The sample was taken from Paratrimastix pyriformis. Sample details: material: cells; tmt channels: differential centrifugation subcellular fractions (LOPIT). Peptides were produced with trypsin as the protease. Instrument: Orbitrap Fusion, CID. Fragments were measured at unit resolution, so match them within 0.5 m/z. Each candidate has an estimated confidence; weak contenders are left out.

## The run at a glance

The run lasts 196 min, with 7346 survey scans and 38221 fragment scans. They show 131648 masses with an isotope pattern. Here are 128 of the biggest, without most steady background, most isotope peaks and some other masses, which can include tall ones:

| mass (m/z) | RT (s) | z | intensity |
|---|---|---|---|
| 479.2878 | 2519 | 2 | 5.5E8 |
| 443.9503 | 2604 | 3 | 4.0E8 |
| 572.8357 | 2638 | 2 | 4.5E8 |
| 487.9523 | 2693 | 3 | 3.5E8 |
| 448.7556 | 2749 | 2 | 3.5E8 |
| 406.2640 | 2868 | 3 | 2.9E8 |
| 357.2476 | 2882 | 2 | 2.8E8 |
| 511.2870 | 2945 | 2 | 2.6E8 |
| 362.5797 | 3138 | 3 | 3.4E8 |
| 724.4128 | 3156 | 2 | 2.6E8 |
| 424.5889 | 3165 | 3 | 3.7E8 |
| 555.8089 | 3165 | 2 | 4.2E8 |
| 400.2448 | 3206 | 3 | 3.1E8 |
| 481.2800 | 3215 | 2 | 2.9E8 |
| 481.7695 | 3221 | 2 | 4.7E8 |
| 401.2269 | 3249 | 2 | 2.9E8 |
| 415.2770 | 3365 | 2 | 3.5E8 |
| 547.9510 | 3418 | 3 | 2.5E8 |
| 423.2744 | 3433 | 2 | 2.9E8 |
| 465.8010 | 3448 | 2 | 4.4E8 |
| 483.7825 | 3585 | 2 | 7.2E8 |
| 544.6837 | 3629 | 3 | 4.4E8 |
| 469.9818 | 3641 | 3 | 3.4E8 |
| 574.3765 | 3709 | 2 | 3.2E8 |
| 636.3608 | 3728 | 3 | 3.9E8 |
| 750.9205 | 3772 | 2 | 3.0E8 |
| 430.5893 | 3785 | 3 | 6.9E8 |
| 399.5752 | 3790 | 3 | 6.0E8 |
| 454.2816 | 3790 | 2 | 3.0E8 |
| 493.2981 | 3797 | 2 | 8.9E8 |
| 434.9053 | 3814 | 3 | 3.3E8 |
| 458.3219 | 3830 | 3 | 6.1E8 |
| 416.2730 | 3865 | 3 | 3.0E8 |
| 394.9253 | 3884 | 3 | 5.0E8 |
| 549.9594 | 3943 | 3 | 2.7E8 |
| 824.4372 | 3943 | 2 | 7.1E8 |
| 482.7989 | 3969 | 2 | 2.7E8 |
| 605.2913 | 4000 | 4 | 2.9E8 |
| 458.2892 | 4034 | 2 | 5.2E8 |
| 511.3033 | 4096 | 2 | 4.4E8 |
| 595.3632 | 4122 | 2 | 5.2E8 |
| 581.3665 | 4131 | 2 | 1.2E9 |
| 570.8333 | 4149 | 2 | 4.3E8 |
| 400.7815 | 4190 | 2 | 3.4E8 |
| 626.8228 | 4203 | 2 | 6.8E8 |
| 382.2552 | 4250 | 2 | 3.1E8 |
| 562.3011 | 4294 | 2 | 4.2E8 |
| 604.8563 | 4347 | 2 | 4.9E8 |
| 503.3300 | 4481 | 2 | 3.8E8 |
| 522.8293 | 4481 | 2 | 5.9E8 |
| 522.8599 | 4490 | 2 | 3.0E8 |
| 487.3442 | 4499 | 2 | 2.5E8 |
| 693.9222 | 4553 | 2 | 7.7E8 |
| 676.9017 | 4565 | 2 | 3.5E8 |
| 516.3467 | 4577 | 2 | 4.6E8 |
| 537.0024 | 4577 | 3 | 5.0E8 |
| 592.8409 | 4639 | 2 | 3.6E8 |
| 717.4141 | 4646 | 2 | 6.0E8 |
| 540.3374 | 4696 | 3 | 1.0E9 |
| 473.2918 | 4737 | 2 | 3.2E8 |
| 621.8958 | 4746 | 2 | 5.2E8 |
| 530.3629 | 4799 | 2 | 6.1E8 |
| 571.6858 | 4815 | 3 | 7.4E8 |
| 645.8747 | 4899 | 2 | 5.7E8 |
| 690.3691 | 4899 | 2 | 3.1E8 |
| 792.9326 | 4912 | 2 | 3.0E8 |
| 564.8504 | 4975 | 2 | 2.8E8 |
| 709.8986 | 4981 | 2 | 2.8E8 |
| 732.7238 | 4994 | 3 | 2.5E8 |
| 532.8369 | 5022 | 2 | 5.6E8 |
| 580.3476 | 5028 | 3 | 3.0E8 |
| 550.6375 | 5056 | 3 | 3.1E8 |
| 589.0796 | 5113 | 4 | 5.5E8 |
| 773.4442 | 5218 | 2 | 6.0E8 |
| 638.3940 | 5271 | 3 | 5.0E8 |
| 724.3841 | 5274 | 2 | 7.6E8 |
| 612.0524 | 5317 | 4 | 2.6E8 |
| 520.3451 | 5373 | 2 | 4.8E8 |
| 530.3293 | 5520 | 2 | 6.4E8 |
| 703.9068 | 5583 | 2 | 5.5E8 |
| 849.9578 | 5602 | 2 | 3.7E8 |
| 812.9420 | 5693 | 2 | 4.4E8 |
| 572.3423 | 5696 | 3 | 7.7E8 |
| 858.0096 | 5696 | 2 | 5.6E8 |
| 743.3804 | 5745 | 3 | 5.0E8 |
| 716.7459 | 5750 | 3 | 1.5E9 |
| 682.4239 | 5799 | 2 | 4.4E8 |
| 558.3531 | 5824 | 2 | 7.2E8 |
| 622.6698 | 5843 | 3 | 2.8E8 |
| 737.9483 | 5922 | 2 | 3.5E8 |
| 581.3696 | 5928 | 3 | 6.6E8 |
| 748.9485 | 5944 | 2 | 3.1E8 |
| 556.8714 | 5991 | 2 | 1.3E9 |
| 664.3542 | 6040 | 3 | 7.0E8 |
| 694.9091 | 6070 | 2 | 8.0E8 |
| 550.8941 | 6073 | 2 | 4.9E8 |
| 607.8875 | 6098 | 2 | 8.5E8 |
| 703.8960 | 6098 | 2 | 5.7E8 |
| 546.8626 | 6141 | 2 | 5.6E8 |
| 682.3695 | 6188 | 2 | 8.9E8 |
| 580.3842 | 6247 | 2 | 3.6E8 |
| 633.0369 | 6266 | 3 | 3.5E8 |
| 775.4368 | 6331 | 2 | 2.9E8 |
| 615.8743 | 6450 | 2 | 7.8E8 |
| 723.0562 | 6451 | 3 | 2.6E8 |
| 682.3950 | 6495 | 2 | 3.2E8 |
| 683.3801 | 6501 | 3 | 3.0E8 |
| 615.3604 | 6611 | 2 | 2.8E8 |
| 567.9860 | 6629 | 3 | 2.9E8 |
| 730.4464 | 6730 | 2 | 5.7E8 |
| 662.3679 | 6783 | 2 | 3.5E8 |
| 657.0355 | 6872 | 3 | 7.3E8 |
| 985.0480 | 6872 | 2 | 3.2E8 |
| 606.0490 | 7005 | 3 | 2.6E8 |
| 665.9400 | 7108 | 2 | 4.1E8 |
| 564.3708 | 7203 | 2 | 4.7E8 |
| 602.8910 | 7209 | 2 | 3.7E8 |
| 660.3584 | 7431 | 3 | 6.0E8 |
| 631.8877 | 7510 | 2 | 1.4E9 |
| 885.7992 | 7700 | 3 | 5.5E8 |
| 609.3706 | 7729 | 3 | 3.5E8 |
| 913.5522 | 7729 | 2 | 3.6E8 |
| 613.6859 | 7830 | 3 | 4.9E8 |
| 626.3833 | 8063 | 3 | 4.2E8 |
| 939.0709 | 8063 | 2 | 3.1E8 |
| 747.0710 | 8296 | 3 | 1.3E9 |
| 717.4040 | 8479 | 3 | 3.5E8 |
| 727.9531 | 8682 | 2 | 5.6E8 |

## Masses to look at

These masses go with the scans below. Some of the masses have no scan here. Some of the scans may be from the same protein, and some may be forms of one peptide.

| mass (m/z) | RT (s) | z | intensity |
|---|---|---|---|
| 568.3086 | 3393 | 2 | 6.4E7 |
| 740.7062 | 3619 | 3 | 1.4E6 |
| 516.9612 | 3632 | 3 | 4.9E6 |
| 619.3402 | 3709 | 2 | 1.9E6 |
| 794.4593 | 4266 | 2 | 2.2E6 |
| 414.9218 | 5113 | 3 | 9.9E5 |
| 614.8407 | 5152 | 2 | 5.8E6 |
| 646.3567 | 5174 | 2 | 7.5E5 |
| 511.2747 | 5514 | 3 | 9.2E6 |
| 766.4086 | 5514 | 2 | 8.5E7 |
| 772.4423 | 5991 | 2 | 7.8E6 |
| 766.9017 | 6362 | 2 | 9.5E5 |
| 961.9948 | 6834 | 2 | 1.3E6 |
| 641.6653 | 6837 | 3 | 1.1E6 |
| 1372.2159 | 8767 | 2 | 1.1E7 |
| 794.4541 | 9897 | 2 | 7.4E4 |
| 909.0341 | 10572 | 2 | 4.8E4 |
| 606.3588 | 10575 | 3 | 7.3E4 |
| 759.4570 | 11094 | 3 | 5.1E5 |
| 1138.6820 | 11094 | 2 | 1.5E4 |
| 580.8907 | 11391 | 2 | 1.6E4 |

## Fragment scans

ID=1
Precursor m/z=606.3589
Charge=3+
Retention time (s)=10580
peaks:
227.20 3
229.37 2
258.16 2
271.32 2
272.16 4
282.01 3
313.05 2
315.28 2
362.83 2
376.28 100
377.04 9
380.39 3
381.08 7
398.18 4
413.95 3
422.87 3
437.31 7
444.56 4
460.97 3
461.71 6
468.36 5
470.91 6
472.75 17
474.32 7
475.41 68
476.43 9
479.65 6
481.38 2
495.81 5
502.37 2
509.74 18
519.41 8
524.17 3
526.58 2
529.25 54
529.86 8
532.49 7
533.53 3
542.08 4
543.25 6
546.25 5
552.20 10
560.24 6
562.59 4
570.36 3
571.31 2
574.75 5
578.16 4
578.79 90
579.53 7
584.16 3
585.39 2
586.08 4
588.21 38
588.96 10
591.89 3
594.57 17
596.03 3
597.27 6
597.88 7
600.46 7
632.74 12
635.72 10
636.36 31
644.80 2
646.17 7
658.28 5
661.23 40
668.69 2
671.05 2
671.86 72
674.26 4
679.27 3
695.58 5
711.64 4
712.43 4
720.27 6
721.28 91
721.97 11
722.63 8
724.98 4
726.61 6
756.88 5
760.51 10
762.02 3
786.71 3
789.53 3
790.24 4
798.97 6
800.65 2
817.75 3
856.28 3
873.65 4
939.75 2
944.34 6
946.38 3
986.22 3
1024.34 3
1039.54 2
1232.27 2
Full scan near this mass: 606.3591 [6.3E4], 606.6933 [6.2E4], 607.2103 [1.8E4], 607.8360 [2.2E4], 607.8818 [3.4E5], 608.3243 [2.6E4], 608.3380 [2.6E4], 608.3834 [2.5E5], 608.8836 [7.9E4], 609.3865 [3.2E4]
Proposed sequence: [TMT6plex]-DMGIINALVDAVK[TMT6plex] (secure)
What each peak is:
- y(1)+ +K[TMT6plex], 376.28
- y(2)+ +V, 475.41
- y(5)+ +VDA, 760.51
- b(8)++, 529.25
- b(9)++ +V, 578.79
- b(10)++ +D, 636.36
- b(12)++ +AV, 721.28
- b(7)++ or y(7)++, 472.75
- b(11)++ or y(11)++, 671.86
- y(2)+ isotope, 476.43

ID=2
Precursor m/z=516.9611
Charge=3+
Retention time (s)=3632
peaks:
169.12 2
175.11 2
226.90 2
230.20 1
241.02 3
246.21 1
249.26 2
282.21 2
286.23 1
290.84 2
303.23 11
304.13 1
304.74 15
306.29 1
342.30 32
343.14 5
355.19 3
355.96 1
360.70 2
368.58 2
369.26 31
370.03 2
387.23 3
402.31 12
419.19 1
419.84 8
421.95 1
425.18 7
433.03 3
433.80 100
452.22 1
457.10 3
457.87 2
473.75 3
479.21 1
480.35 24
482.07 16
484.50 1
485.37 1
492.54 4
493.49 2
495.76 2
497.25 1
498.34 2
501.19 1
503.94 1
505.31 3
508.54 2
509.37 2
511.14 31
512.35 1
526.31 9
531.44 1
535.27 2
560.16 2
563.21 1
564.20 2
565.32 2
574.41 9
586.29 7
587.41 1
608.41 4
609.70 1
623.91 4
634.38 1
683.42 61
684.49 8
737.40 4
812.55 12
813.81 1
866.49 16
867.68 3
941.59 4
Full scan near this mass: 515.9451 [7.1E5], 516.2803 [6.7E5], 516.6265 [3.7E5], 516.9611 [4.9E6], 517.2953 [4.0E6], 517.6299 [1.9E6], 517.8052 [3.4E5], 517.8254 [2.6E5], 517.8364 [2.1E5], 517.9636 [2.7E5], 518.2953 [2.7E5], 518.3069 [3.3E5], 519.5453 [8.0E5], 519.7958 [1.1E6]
Proposed sequence: [TMT6plex]-LHQEEPALVGAR (secure)
What each peak is:
- y(3)+ +GAR, 303.23
- y(4)+ +V, 402.31
- y(6)+ +AL, 586.29
- y(7)+ +P, 683.42
- y(7)++, 342.30
- y(8)+ +E, 812.55
- y(9)+ +E, 941.59
- y(10)++ +Q, 535.27
- b(2)+ +[TMT6plex]-LH, 480.35
- b(3)+ +Q, 608.41
- b(3)++, 304.74
- b(4)+ +E, 737.40
- b(4)++, 369.26
- b(5)+ +E, 866.49
- b(5)++, 433.80
- b(6)++ +P, 482.07
- b(8)++ +AL, 574.41
- b(9)++ +V, 623.91
- y(5)-NH3+, 498.34
- y(10)-H2O++, 526.31
- b(8)-H2O++, 565.32
- precursor-H2O+++, 511.14
- y(6)+ isotope, 587.41
- y(7)+ isotope, 684.49
- b(5)+ isotope, 867.68

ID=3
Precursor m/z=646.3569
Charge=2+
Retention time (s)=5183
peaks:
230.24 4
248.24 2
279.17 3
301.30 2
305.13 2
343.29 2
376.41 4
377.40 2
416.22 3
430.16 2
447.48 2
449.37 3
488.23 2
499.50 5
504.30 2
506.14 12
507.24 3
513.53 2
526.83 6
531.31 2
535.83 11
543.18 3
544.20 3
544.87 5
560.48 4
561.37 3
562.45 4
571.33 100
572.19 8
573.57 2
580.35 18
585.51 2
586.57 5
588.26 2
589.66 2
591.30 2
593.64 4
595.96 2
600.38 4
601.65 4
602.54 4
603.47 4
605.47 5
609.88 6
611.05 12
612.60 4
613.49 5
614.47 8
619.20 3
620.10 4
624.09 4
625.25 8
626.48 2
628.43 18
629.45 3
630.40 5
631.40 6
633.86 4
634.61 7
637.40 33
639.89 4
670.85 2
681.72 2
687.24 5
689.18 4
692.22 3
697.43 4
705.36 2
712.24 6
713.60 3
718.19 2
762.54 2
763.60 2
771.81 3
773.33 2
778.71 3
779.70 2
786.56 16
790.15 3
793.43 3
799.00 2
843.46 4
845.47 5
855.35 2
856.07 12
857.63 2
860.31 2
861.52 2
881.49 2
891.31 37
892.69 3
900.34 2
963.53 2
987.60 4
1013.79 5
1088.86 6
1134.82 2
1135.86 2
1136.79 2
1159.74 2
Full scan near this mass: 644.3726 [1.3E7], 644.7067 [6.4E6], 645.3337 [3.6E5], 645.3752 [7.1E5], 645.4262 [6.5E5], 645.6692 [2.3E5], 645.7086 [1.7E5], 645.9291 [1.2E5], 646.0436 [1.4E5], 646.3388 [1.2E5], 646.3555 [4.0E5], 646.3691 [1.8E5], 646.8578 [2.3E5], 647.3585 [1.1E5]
Proposed sequence: [TMT6plex]-VGITSVGGSTAN (secure)
What each peak is:
- y(3)+ +TAN, 305.13
- y(5)+ +GS, 449.37
- y(6)+ +G, 506.14
- y(7)+ +V, 605.47
- y(9)+ +TS, 793.43
- y(11)+ +GI, 963.53
- b(3)+ +[TMT6plex]-VGI, 499.50
- b(4)+ +T, 600.38
- b(6)+ +SV, 786.56
- b(7)+ +G, 843.46
- b(9)+ +GS, 987.60
- b(11)+ +TA, 1159.74
- y(6)-H2O+, 488.23
- a(1)+, 301.30
- precursor-H2O++, 637.40
- y(6)+ isotope, 507.24

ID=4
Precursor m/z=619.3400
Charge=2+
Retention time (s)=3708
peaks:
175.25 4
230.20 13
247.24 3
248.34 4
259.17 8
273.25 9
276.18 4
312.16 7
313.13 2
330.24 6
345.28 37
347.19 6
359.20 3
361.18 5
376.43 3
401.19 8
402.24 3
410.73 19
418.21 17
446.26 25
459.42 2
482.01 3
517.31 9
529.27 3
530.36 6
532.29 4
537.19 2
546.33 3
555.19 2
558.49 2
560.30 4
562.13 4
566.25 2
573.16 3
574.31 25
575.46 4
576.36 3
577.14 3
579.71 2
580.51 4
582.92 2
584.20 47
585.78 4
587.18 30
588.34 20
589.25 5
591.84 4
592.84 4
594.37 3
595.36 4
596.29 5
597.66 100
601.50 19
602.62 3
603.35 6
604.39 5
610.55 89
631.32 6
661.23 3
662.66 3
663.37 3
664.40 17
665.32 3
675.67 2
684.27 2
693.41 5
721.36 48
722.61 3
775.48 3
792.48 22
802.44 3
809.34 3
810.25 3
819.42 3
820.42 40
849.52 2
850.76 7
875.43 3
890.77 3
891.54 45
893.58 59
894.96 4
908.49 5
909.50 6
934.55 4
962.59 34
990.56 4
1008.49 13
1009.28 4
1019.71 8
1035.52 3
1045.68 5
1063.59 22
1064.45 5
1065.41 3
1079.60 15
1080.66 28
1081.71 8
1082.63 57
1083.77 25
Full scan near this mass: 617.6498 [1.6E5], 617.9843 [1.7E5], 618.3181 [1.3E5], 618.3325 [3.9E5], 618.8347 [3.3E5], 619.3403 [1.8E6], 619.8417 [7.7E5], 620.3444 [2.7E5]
Proposed sequence: [TMT6plex]-DTQFVAATR (secure)
What each peak is:
- y(1)+ +R, 175.25
- y(2)+ +T, 276.18
- y(3)+ +A, 347.19
- y(4)+ +A, 418.21
- y(5)+ +V, 517.31
- y(6)+ +F, 664.40
- y(7)+ +Q, 792.48
- y(8)+ +T, 893.58
- b(1)+ +[TMT6plex]-D, 345.28
- b(2)+ +T, 446.26
- b(3)+ +Q, 574.31
- b(4)+ +F, 721.36
- b(5)+ +V, 820.42
- b(6)+ +A, 891.54
- b(7)+ +A, 962.59
- b(8)+ +T, 1063.59
- y(3)-NH3+, 330.24
- y(4)-NH3+, 401.19
- y(7)-NH3+, 775.48
- b(5)-H2O+, 802.44
- a(3)+, 546.33
- a(4)+, 693.41
- a(7)+, 934.55
- precursor-H2O++, 610.55
- y(4)-NH3+ isotope, 402.24
- b(3)+ isotope, 575.46
- y(6)+ isotope, 665.32
- b(8)+ isotope, 1064.45

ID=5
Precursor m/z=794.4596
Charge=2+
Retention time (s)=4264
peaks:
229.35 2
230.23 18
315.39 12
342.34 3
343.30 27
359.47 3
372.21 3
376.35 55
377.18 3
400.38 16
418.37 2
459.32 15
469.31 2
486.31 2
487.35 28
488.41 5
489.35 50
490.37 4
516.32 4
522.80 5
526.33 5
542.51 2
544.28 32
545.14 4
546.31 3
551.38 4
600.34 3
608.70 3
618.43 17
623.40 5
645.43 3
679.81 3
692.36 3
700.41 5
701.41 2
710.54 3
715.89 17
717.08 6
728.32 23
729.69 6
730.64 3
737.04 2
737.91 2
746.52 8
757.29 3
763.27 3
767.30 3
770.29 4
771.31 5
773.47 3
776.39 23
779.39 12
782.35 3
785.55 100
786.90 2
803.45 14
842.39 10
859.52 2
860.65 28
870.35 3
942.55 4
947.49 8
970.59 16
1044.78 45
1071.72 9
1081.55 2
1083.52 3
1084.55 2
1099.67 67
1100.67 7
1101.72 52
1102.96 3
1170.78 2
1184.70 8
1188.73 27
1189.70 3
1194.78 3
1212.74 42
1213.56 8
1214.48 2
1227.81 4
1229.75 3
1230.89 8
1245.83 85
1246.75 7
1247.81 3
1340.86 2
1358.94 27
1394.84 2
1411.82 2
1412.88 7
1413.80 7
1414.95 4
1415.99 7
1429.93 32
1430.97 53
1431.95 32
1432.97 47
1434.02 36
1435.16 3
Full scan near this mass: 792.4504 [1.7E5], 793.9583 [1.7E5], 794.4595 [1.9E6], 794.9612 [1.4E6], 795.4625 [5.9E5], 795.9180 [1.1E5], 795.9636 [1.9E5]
Proposed sequence: [TMT6plex]-LGSGPSGGQEIK[TMT6plex] (secure)
What each peak is:
- y(1)+ +K[TMT6plex], 376.35
- y(2)+ +I, 489.35
- y(3)+ +E, 618.43
- y(4)+ +Q, 746.52
- y(5)+ +G, 803.45
- y(6)+ +G, 860.65
- y(8)+ +PS, 1044.78
- y(9)+ +G, 1101.72
- y(9)++, 551.38
- y(10)+ +S, 1188.73
- y(11)+ +G, 1245.83
- b(1)+ +[TMT6plex]-L, 343.30
- b(2)+ +G, 400.38
- b(3)+ +S, 487.35
- b(4)+ +G, 544.28
- b(8)+, 842.39
- b(9)+ +Q, 970.59
- b(10)+ +E, 1099.67
- b(11)+ +I, 1212.74
- y(10)-H2O+, 1170.78
- y(11)-H2O+, 1227.81
- b(3)-H2O+, 469.31
- b(4)-H2O+, 526.33
- b(6)-H2O+, 710.54
- b(10)-H2O+, 1081.55
- b(11)-H2O+, 1194.78
- a(1)+, 315.39
- a(3)+, 459.32
- a(4)+, 516.32
- a(9)+, 942.55
- a(10)+, 1071.72
- a(11)+, 1184.70
- y(1)+ isotope, 377.18
- b(3)+ isotope, 488.41
- y(2)+ isotope, 490.37
- b(4)+ isotope, 545.14
- b(10)+ isotope, 1100.67
- y(10)+ isotope, 1189.70
- b(11)+ isotope, 1213.56
- y(11)+ isotope, 1246.75

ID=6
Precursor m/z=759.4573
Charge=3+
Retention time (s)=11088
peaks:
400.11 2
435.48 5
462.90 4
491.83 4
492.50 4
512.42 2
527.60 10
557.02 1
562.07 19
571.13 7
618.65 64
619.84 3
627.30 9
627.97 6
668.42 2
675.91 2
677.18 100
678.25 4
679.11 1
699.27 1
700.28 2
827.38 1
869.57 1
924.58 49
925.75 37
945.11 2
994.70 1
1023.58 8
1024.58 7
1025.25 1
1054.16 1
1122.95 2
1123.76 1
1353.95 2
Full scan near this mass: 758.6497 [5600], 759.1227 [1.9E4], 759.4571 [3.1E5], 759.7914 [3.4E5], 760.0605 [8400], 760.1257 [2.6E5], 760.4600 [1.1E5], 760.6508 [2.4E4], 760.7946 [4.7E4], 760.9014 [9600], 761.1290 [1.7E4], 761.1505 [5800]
Proposed sequence: [TMT6plex]-LLTGLAALASLVPAGPQLADR (probable)
What each peak is:
- y(9)+, 924.58
- y(9)++, 462.90
- y(10)+ +V, 1023.58
- y(10)++, 512.42
- b(7)+, 869.57
- b(7)++, 435.48
- b(8)++ +L, 491.83
- b(9)++ +A, 527.60
- b(10)++ +S, 571.13
- b(11)++ +L, 627.30
- b(12)++ +V, 677.18
- b(10)-H2O++, 562.07
- b(11)-H2O++, 618.65
- y(9)+ isotope, 925.75

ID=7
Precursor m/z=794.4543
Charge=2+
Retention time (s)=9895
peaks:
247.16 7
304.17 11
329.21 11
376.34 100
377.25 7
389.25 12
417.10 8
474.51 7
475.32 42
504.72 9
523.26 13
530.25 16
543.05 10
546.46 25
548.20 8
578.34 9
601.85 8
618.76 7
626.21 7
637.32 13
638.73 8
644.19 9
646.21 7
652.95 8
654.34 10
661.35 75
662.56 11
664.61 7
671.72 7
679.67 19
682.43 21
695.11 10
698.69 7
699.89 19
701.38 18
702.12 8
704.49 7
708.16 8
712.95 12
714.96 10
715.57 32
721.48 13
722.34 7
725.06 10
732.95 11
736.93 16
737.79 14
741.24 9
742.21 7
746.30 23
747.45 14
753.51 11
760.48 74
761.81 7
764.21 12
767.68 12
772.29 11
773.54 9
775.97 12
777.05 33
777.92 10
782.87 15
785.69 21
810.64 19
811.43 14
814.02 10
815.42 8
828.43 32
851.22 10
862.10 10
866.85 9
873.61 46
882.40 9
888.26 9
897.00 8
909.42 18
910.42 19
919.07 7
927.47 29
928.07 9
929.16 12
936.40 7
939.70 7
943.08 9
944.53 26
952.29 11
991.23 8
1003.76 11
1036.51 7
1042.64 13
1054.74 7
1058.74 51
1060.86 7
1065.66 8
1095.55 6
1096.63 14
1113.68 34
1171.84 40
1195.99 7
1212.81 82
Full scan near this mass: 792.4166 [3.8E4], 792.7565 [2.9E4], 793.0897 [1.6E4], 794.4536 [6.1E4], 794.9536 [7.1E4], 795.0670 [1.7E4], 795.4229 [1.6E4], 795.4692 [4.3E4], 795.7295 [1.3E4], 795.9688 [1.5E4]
Relative to scan 1, the neutral mass is about 229.16 Da lighter. Shared peaks include scan 1's y(1)+, y(2)+ and y(5)+.
Proposed sequence: DMGIINALVDAVK[TMT6plex] (secure)
What each peak is:
- y(1)+ +K[TMT6plex], 376.34
- y(2)+ +V, 475.32
- y(3)+ +A, 546.46
- y(4)+ +D, 661.35
- y(5)+ +V, 760.48
- y(6)+ +L, 873.61
- y(7)+ +A, 944.53
- y(8)+ +N, 1058.74
- y(9)+ +I, 1171.84
- y(11)++ +GI, 671.72
- b(2)+ +DM, 247.16
- b(3)+ +G, 304.17
- b(4)+ +I, 417.10
- b(5)+ +I, 530.25
- b(7)+ +NA, 715.57
- b(8)+ +L, 828.43
- b(9)+ +V, 927.47
- b(10)+ +D, 1042.64
- b(11)+ +A, 1113.68
- b(12)+ +V, 1212.81
- b(6)-H2O+, 626.21
- b(11)-H2O+, 1095.55
- b(11)-NH3+, 1096.63
- a(4)+, 389.25
- precursor-H2O++, 785.69
- y(1)+ isotope, 377.25

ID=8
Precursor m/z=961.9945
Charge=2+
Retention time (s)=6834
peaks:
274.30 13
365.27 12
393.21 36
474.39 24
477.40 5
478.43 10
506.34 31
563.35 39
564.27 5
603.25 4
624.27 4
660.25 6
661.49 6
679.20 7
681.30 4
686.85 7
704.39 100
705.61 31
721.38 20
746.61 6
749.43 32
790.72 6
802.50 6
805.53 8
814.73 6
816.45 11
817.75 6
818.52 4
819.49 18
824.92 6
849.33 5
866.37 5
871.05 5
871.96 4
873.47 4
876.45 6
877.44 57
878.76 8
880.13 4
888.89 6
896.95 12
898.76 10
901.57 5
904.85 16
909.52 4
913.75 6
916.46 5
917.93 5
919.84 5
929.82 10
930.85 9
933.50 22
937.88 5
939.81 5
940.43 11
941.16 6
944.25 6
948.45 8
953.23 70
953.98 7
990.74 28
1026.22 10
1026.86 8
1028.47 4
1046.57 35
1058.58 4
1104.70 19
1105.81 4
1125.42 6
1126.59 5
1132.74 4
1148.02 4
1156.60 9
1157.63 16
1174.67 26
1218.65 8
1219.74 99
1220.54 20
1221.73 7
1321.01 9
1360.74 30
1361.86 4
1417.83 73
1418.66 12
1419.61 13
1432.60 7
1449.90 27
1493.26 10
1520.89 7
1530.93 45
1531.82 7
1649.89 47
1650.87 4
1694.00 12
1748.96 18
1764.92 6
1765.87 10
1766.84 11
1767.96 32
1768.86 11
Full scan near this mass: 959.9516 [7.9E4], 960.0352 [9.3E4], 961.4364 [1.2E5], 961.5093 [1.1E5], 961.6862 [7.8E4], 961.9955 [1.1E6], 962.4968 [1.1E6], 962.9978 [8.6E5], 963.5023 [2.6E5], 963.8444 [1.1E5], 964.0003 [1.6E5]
Proposed sequence: [TMT6plex]-YLGWQLNDTEAEVR (secure)
What each peak is:
- y(2)+ +VR, 274.30
- y(4)+ +AE, 474.39
- y(6)+ +TE, 704.39
- y(7)+ +D, 819.49
- y(8)+ +N, 933.50
- y(9)+ +L, 1046.57
- y(10)+ +Q, 1174.67
- y(11)+ +W, 1360.74
- y(12)+ +G, 1417.83
- y(13)+ +L, 1530.93
- b(1)+ +[TMT6plex]-Y, 393.21
- b(2)+ +L, 506.34
- b(3)+ +G, 563.35
- b(4)+ +W, 749.43
- b(5)+ +Q, 877.44
- b(6)+ +L, 990.74
- b(7)+ +N, 1104.70
- b(8)+ +D, 1219.74
- b(10)+ +TE, 1449.90
- b(11)+ +A, 1520.89
- b(12)+ +E, 1649.89
- b(13)+ +V, 1748.96
- y(7)-NH3+, 802.50
- y(8)-NH3+, 916.46
- y(10)-H2O+, 1156.60
- y(10)-NH3+, 1157.63
- a(1)+, 365.27
- a(2)+, 478.43
- precursor-H2O++, 953.23
- b(3)+ isotope, 564.27
- b(7)+ isotope, 1105.81
- b(8)+ isotope, 1220.54
- y(11)+ isotope, 1361.86
- y(12)+ isotope, 1418.66
- y(13)+ isotope, 1531.82
- b(12)+ isotope, 1650.87

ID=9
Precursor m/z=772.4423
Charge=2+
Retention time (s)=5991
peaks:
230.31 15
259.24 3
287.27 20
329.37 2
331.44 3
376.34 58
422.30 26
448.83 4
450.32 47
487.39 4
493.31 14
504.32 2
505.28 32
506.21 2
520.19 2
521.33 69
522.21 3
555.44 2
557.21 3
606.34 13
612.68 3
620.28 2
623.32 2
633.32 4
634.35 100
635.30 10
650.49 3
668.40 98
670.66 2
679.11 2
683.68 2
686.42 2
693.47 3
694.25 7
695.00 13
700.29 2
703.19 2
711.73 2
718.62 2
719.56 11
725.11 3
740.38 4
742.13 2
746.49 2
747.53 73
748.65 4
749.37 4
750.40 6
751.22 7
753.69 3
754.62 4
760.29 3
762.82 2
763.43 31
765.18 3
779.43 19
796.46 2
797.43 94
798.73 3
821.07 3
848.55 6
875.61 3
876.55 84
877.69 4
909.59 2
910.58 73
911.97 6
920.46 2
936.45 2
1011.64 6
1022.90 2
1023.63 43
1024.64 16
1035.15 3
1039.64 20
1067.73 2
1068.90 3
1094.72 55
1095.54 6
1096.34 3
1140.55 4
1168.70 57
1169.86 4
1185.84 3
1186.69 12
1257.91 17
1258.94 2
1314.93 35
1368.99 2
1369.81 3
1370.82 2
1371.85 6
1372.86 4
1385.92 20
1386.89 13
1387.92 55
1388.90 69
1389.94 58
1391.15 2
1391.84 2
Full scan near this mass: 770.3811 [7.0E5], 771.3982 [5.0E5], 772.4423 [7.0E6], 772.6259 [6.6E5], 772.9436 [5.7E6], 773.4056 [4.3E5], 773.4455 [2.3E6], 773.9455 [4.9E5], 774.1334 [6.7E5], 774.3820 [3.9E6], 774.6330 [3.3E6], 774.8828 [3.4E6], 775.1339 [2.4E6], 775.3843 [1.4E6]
Proposed sequence: [TMT6plex]-GYALIEYEK[TMT6plex] (secure)
What each peak is:
- y(1)+ +K[TMT6plex], 376.34
- y(2)+ +E, 505.28
- y(3)+ +Y, 668.40
- y(4)+ +E, 797.43
- y(5)+ +I, 910.58
- y(6)+ +L, 1023.63
- y(7)+ +A, 1094.72
- y(8)+ +Y, 1257.91
- b(1)+ +[TMT6plex]-G, 287.27
- b(2)+ +Y, 450.32
- b(3)+ +A, 521.33
- b(4)+ +L, 634.35
- b(5)+ +I, 747.53
- b(6)+ +E, 876.55
- b(7)+ +Y, 1039.64
- b(8)+ +E, 1168.70
- y(2)-H2O+, 487.39
- y(3)-H2O+, 650.49
- y(4)-H2O+, 779.43
- a(1)+, 259.24
- a(2)+, 422.30
- a(3)+, 493.31
- a(5)+, 719.56
- a(6)+, 848.55
- a(7)+, 1011.64
- precursor-H2O++, 763.43
- y(2)+ isotope, 506.21
- b(3)+ isotope, 522.21
- b(4)+ isotope, 635.30
- b(5)+ isotope, 748.65
- b(6)+ isotope, 877.69
- y(6)+ isotope, 1024.64
- y(7)+ isotope, 1095.54
- b(8)+ isotope, 1169.86
- y(8)+ isotope, 1258.94

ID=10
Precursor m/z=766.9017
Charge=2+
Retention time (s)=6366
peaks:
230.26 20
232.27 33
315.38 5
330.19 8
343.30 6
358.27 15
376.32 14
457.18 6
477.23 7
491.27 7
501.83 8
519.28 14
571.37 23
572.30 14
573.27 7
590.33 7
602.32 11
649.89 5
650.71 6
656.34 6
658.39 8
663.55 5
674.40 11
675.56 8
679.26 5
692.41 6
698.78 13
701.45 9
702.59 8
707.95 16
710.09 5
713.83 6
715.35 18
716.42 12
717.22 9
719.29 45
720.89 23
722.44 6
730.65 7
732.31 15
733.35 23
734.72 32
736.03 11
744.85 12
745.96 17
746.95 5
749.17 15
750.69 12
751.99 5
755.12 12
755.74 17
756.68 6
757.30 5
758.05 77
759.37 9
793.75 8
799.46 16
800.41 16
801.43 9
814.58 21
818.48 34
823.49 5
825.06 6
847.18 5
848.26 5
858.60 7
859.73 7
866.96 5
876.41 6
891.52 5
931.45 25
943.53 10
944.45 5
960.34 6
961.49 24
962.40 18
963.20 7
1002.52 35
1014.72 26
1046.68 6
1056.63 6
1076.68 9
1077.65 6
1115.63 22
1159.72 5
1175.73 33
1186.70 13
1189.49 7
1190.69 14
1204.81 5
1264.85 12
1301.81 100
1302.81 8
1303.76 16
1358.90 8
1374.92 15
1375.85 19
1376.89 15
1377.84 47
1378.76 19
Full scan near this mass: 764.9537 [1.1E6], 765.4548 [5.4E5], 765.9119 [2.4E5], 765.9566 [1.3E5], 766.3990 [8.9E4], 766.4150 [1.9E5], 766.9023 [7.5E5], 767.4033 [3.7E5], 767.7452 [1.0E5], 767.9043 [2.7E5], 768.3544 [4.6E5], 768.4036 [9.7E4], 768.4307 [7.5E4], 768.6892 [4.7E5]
Proposed sequence: [TMT6plex]-Q[Deamidated]C[Carbamidomethyl]AEVLALADGR (probable)
What each peak is:
- y(2)+ +GR, 232.27
- y(6)+, 602.32
- y(7)+ +L, 715.35
- y(7)++, 358.27
- y(8)+ +V, 814.58
- y(9)+ +E, 943.53
- y(10)+ +A, 1014.72
- b(2)+ +[TMT6plex]-Q[Deamidated]C[Carbamidomethyl], 519.28
- b(3)+ +A, 590.33
- b(4)+ +E, 719.29
- b(5)+ +V, 818.48
- b(6)+ +L, 931.45
- b(7)+ +A, 1002.52
- b(8)+ +L, 1115.63
- b(9)+ +A, 1186.70
- b(10)+ +D, 1301.81
- b(11)+ +G, 1358.90
- y(3)-NH3+, 330.19
- b(4)-H2O+, 701.45
- b(5)-H2O+, 800.41
- a(2)+, 491.27
- precursor-H2O++, 758.05
- y(9)+ isotope, 944.45
- b(10)+ isotope, 1302.81

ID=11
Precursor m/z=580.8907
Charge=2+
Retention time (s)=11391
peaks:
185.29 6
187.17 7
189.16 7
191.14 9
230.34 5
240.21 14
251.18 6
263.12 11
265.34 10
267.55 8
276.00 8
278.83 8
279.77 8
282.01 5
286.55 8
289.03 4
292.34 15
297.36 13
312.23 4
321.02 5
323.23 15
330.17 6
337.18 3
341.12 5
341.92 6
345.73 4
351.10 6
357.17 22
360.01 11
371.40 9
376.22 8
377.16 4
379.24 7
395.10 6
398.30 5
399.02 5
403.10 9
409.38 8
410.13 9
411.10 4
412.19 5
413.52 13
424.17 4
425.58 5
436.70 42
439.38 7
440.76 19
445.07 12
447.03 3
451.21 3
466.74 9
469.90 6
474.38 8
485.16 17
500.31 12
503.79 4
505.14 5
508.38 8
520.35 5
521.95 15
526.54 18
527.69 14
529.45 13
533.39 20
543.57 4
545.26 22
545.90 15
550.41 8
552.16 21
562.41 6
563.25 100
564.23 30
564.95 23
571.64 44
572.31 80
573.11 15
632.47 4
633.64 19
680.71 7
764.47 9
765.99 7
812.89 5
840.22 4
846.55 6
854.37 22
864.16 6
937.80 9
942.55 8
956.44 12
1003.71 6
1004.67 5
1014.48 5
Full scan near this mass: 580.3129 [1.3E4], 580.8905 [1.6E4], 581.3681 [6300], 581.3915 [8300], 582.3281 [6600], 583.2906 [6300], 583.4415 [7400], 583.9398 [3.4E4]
Proposed sequence: not identified

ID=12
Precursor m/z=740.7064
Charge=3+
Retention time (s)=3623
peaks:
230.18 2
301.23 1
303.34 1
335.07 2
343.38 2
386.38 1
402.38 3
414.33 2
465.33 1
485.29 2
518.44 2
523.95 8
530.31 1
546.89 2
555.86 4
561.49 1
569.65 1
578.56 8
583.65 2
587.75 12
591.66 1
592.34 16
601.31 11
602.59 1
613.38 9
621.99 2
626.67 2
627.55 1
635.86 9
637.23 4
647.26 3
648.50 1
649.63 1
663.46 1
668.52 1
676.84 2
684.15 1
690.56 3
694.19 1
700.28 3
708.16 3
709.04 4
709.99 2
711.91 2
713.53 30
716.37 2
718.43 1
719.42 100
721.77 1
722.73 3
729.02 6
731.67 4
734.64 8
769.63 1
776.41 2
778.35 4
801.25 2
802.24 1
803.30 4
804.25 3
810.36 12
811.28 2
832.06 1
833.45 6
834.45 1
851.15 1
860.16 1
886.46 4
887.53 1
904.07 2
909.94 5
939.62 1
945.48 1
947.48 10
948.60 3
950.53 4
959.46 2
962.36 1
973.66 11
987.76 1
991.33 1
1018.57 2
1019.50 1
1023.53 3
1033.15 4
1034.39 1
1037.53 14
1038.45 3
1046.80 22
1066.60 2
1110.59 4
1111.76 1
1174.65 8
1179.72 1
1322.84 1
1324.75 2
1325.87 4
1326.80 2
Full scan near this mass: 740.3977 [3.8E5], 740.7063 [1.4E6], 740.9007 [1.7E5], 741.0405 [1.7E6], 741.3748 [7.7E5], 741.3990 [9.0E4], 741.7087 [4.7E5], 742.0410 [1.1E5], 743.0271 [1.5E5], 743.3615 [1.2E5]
Proposed sequence: [TMT6plex]-LAAQYGNVHSM[Oxidation]SDAQVGAR (secure)
What each peak is:
- y(6)+, 601.31
- y(7)+ +D, 716.37
- y(8)+ +S, 803.30
- y(10)+ +SM[Oxidation], 1037.53
- y(11)+ +H, 1174.65
- y(11)++, 587.75
- y(12)++ +V, 637.23
- y(14)++ +GN, 722.73
- b(2)+ +[TMT6plex]-LA, 414.33
- b(4)+ +AQ, 613.38
- b(5)+ +Y, 776.41
- b(6)+ +G, 833.45
- b(7)+ +N, 947.48
- b(8)++ +V, 523.95
- b(9)++ +H, 592.34
- b(10)++ +S, 635.86
- b(13)++ +M[Oxidation]SD, 810.36
- b(15)++ +AQ, 909.94
- b(16)++ +V, 959.46
- b(18)++ +GA, 1023.53
- b(6)+ isotope, 834.45
- b(7)+ isotope, 948.60
- y(10)+ isotope, 1038.45

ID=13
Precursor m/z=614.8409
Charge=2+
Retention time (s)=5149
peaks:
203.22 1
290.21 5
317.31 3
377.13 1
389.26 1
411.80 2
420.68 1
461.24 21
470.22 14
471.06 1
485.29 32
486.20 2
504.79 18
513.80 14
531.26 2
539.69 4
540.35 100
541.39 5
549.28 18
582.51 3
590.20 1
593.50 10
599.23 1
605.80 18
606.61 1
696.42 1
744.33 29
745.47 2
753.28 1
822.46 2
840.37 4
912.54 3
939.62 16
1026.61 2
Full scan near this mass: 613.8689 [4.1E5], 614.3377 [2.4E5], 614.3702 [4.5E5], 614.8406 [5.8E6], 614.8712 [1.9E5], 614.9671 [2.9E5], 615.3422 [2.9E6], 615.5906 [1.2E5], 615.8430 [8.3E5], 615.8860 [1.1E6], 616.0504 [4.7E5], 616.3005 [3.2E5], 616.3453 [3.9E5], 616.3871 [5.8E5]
Proposed sequence: [TMT6plex]-SPAPGGGSVSAL (secure)
What each peak is:
- y(2)+ +AL, 203.22
- y(3)+ +S, 290.21
- y(4)+ +V, 389.26
- y(9)+, 744.33
- y(11)+ +PA, 912.54
- b(1)+ +[TMT6plex]-S, 317.31
- b(3)+ +PA, 485.29
- b(4)+ +P, 582.51
- b(6)+ +GG, 696.42
- b(8)+ +GS, 840.37
- b(9)+ +V, 939.62
- b(10)+ +S, 1026.61
- precursor-H2O++, 605.80
- b(3)+ isotope, 486.20
- y(9)+ isotope, 745.47

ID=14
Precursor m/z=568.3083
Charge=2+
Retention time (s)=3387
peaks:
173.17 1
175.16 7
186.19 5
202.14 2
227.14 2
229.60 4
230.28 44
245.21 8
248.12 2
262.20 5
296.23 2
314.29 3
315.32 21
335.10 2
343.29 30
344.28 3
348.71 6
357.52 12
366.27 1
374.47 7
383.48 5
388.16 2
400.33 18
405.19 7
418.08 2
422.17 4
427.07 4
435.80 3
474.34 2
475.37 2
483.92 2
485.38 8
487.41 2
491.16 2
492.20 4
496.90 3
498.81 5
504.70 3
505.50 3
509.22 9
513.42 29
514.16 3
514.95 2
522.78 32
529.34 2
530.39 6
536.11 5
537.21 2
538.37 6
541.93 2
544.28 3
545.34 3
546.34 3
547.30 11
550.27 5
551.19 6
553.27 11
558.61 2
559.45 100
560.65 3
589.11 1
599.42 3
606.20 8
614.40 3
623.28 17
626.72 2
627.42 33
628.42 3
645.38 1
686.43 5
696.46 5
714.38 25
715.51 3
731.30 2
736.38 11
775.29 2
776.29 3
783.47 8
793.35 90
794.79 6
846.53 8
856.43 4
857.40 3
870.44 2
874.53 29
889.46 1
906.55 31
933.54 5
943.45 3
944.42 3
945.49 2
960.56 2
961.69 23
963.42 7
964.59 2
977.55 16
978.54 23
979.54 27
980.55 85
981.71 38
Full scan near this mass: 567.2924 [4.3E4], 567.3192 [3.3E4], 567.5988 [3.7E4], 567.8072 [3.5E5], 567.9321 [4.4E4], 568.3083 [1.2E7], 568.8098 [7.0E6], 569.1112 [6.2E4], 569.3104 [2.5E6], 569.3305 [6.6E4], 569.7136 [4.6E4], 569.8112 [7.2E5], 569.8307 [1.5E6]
Proposed sequence: [TMT6plex]-LGLNSC[Carbamidomethyl]SR (secure)
What each peak is:
- y(1)+ +R, 175.16
- y(2)+ +S, 262.20
- y(3)+ +C[Carbamidomethyl], 422.17
- y(4)+ +S, 509.22
- y(5)+ +N, 623.28
- y(6)+ +L, 736.38
- y(7)+ +G, 793.35
- b(1)+ +[TMT6plex]-L, 343.29
- b(2)+ +G, 400.33
- b(3)+ +L, 513.42
- b(4)+ +N, 627.42
- b(5)+ +S, 714.38
- b(6)+ +C[Carbamidomethyl], 874.53
- y(2)-NH3+, 245.21
- y(3)-NH3+, 405.19
- y(4)-NH3+, 492.20
- b(5)-H2O+, 696.46
- b(6)-H2O+, 856.43
- b(7)-H2O+, 943.45
- a(1)+, 315.32
- a(3)+, 485.38
- a(4)+, 599.42
- a(5)+, 686.43
- a(6)+, 846.53
- a(7)+, 933.54
- precursor-H2O++, 559.45
- b(4)+ isotope, 628.42
- b(5)+ isotope, 715.51

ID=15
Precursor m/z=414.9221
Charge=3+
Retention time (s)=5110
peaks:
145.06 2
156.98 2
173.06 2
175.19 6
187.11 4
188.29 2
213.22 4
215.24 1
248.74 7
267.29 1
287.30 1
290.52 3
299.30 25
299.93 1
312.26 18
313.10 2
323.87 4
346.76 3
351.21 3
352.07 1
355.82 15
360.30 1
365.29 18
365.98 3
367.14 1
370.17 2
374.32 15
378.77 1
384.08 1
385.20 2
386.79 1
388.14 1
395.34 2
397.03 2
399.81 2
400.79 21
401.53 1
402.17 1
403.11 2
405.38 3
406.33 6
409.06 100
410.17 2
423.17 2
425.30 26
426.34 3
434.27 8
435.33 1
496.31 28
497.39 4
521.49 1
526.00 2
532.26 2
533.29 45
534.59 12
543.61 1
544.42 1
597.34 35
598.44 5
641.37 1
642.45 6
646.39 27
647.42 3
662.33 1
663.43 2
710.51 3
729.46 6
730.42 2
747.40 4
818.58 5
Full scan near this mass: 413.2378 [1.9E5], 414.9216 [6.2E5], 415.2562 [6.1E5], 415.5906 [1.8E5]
Proposed sequence: [TMT6plex]-GFVLTALHR (secure)
What each peak is:
- y(1)+ +R, 175.19
- y(2)+ +H, 312.26
- y(3)+ +L, 425.30
- y(3)++, 213.22
- y(4)+ +A, 496.31
- y(4)++, 248.74
- y(5)+ +T, 597.34
- y(5)++, 299.30
- y(6)+ +L, 710.51
- y(6)++, 355.82
- y(7)++ +V, 405.38
- b(2)+ +[TMT6plex]-GF, 434.27
- b(3)+ +V, 533.29
- b(4)+ +L, 646.39
- b(4)++, 323.87
- b(5)+ +T, 747.40
- b(5)++, 374.32
- b(6)+ +A, 818.58
- b(8)++ +LH, 534.59
- y(6)-H2O++, 346.76
- b(5)-H2O+, 729.46
- b(5)-H2O++, 365.29
- b(6)-H2O++, 400.79
- a(2)+, 406.33
- precursor-H2O+++, 409.06
- y(3)+ isotope, 426.34
- b(2)+ isotope, 435.33
- y(4)+ isotope, 497.39
- y(5)+ isotope, 598.44
- b(4)+ isotope, 647.42
- b(5)-H2O+ isotope, 730.42

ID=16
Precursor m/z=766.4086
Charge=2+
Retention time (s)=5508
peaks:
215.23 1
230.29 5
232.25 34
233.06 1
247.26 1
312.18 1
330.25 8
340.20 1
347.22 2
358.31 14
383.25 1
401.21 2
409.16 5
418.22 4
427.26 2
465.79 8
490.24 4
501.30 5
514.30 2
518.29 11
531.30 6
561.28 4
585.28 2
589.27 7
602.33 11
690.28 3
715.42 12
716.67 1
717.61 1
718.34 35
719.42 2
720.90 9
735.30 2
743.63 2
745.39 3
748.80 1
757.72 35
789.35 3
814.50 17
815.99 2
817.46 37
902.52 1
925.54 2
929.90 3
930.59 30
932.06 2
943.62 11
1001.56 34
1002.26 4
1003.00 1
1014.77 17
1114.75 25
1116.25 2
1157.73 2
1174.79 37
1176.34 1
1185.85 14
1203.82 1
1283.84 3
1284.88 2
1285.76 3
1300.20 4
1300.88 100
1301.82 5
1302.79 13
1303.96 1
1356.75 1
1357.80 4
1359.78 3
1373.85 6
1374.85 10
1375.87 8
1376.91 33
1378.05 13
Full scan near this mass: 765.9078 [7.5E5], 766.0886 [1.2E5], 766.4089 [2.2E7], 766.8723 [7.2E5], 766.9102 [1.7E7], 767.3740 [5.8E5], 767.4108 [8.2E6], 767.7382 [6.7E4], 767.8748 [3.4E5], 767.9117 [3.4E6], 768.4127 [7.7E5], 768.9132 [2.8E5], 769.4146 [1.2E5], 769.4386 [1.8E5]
Relative to scan 10, this peptide measures about 0.99 Da lighter. Shared peaks include that scan's y(2)+, y(6)+, y(7)+, y(8)+, y(9)+ and y(10)+.
Proposed sequence: [TMT6plex]-QC[Carbamidomethyl]AEVLALADGR (secure)
What each peak is:
- y(2)+ +GR, 232.25
- y(3)+ +D, 347.22
- y(4)+ +A, 418.22
- y(5)+ +L, 531.30
- y(6)+ +A, 602.33
- y(7)+ +L, 715.42
- y(8)+ +V, 814.50
- y(9)+ +E, 943.62
- y(10)+ +A, 1014.77
- y(11)+ +C[Carbamidomethyl], 1174.79
- b(1)+ +[TMT6plex]-Q, 358.31
- b(2)+ +C[Carbamidomethyl], 518.29
- b(3)+ +A, 589.27
- b(4)+ +E, 718.34
- b(5)+ +V, 817.46
- b(6)+ +L, 930.59
- b(7)+ +A, 1001.56
- b(8)+ +L, 1114.75
- b(9)+ +A, 1185.85
- b(10)+ +D, 1300.88
- b(11)+ +G, 1357.80
- y(4)-NH3+, 401.21
- y(5)-NH3+, 514.30
- b(2)-NH3+, 501.30
- b(10)-NH3+, 1283.84
- a(2)+, 490.24
- a(3)+, 561.28
- a(4)+, 690.28
- a(5)+, 789.35
- a(1)+ or y(3)-NH3+, 330.25
- precursor-H2O++, 757.72
- b(4)+ isotope, 719.42
- b(10)-NH3+ isotope, 1284.88
- b(10)+ isotope, 1301.82

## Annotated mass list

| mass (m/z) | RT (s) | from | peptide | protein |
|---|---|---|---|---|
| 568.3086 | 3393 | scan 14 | [TMT6plex]-LGLNSC[Carbamidomethyl]SR | Formimidoyltransferase-cyclodeaminase (A0ABQ8U6W1) |
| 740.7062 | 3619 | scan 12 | [TMT6plex]-LAAQYGNVHSM[Oxidation]SDAQVGAR | Formimidoyltransferase-cyclodeaminase (A0ABQ8U6W1) |
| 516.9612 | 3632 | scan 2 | [TMT6plex]-LHQEEPALVGAR | Armadillo-type fold (A0ABQ8UIE4) |
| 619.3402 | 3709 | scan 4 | [TMT6plex]-DTQFVAATR | Formimidoyltransferase-cyclodeaminase (A0ABQ8U6W1) |
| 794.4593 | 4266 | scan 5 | [TMT6plex]-LGSGPSGGQEIK[TMT6plex] | Non-specific serine/threonine protein kinase (A0ABQ8UAS8) |
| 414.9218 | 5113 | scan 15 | [TMT6plex]-GFVLTALHR | Non-specific serine/threonine protein kinase (A0ABQ8UAS8) |
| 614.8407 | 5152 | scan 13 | [TMT6plex]-SPAPGGGSVSAL | Formimidoyltransferase-cyclodeaminase (A0ABQ8U6W1) |
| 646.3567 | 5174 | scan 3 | [TMT6plex]-VGITSVGGSTAN | Non-specific serine/threonine protein kinase (A0ABQ8UAS8) |
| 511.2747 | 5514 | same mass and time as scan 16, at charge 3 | [TMT6plex]-QC[Carbamidomethyl]AEVLALADGR | Formimidoyltransferase-cyclodeaminase (A0ABQ8U6W1) |
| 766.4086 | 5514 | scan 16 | [TMT6plex]-QC[Carbamidomethyl]AEVLALADGR | Formimidoyltransferase-cyclodeaminase (A0ABQ8U6W1) |
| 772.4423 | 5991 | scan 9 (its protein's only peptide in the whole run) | [TMT6plex]-GYALIEYEK[TMT6plex] | RNA-binding protein Y14 (A0ABQ8UN98) (rests on one peptide) |
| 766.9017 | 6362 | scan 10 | [TMT6plex]-Q[Deamidated]C[Carbamidomethyl]AEVLALADGR | Formimidoyltransferase-cyclodeaminase (A0ABQ8U6W1) |
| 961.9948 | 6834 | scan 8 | [TMT6plex]-YLGWQLNDTEAEVR | Armadillo-type fold (A0ABQ8UIE4) |
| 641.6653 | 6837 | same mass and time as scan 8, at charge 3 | [TMT6plex]-YLGWQLNDTEAEVR | Armadillo-type fold (A0ABQ8UIE4) |
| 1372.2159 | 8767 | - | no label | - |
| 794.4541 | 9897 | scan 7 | DMGIINALVDAVK[TMT6plex] | Formimidoyltransferase-cyclodeaminase (A0ABQ8U6W1) |
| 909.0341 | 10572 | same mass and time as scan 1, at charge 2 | [TMT6plex]-DMGIINALVDAVK[TMT6plex] | Formimidoyltransferase-cyclodeaminase (A0ABQ8U6W1) |
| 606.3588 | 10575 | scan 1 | [TMT6plex]-DMGIINALVDAVK[TMT6plex] | Formimidoyltransferase-cyclodeaminase (A0ABQ8U6W1) |
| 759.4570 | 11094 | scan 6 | [TMT6plex]-LLTGLAALASLVPAGPQLADR | Armadillo-type fold (A0ABQ8UIE4) |
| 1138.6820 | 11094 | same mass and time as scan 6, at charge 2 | [TMT6plex]-LLTGLAALASLVPAGPQLADR | Armadillo-type fold (A0ABQ8UIE4) |
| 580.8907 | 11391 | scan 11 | no label | - |

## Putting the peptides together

- Scans 1, 4, 7, 10, 12, 13, 14 and 16: 6 peptides of Formimidoyltransferase-cyclodeaminase (PAPYR_10839, A0ABQ8U6W1). These scans cover residues 16-28, 307-314, 348-359, 459-477, 499-507 and 520-531 of its 540 residues.
- Scans 2, 6 and 8: 3 peptides of Armadillo-type fold (PAPYR_6159, A0ABQ8UIE4). These scans cover residues 341-354, 482-502 and 1373-1384 of its 1738 residues.
- Scans 3, 5 and 15: 3 peptides of Non-specific serine/threonine protein kinase (PAPYR_10880, A0ABQ8UAS8). These scans cover residues 102-110, 345-356 and 446-457 of its 553 residues.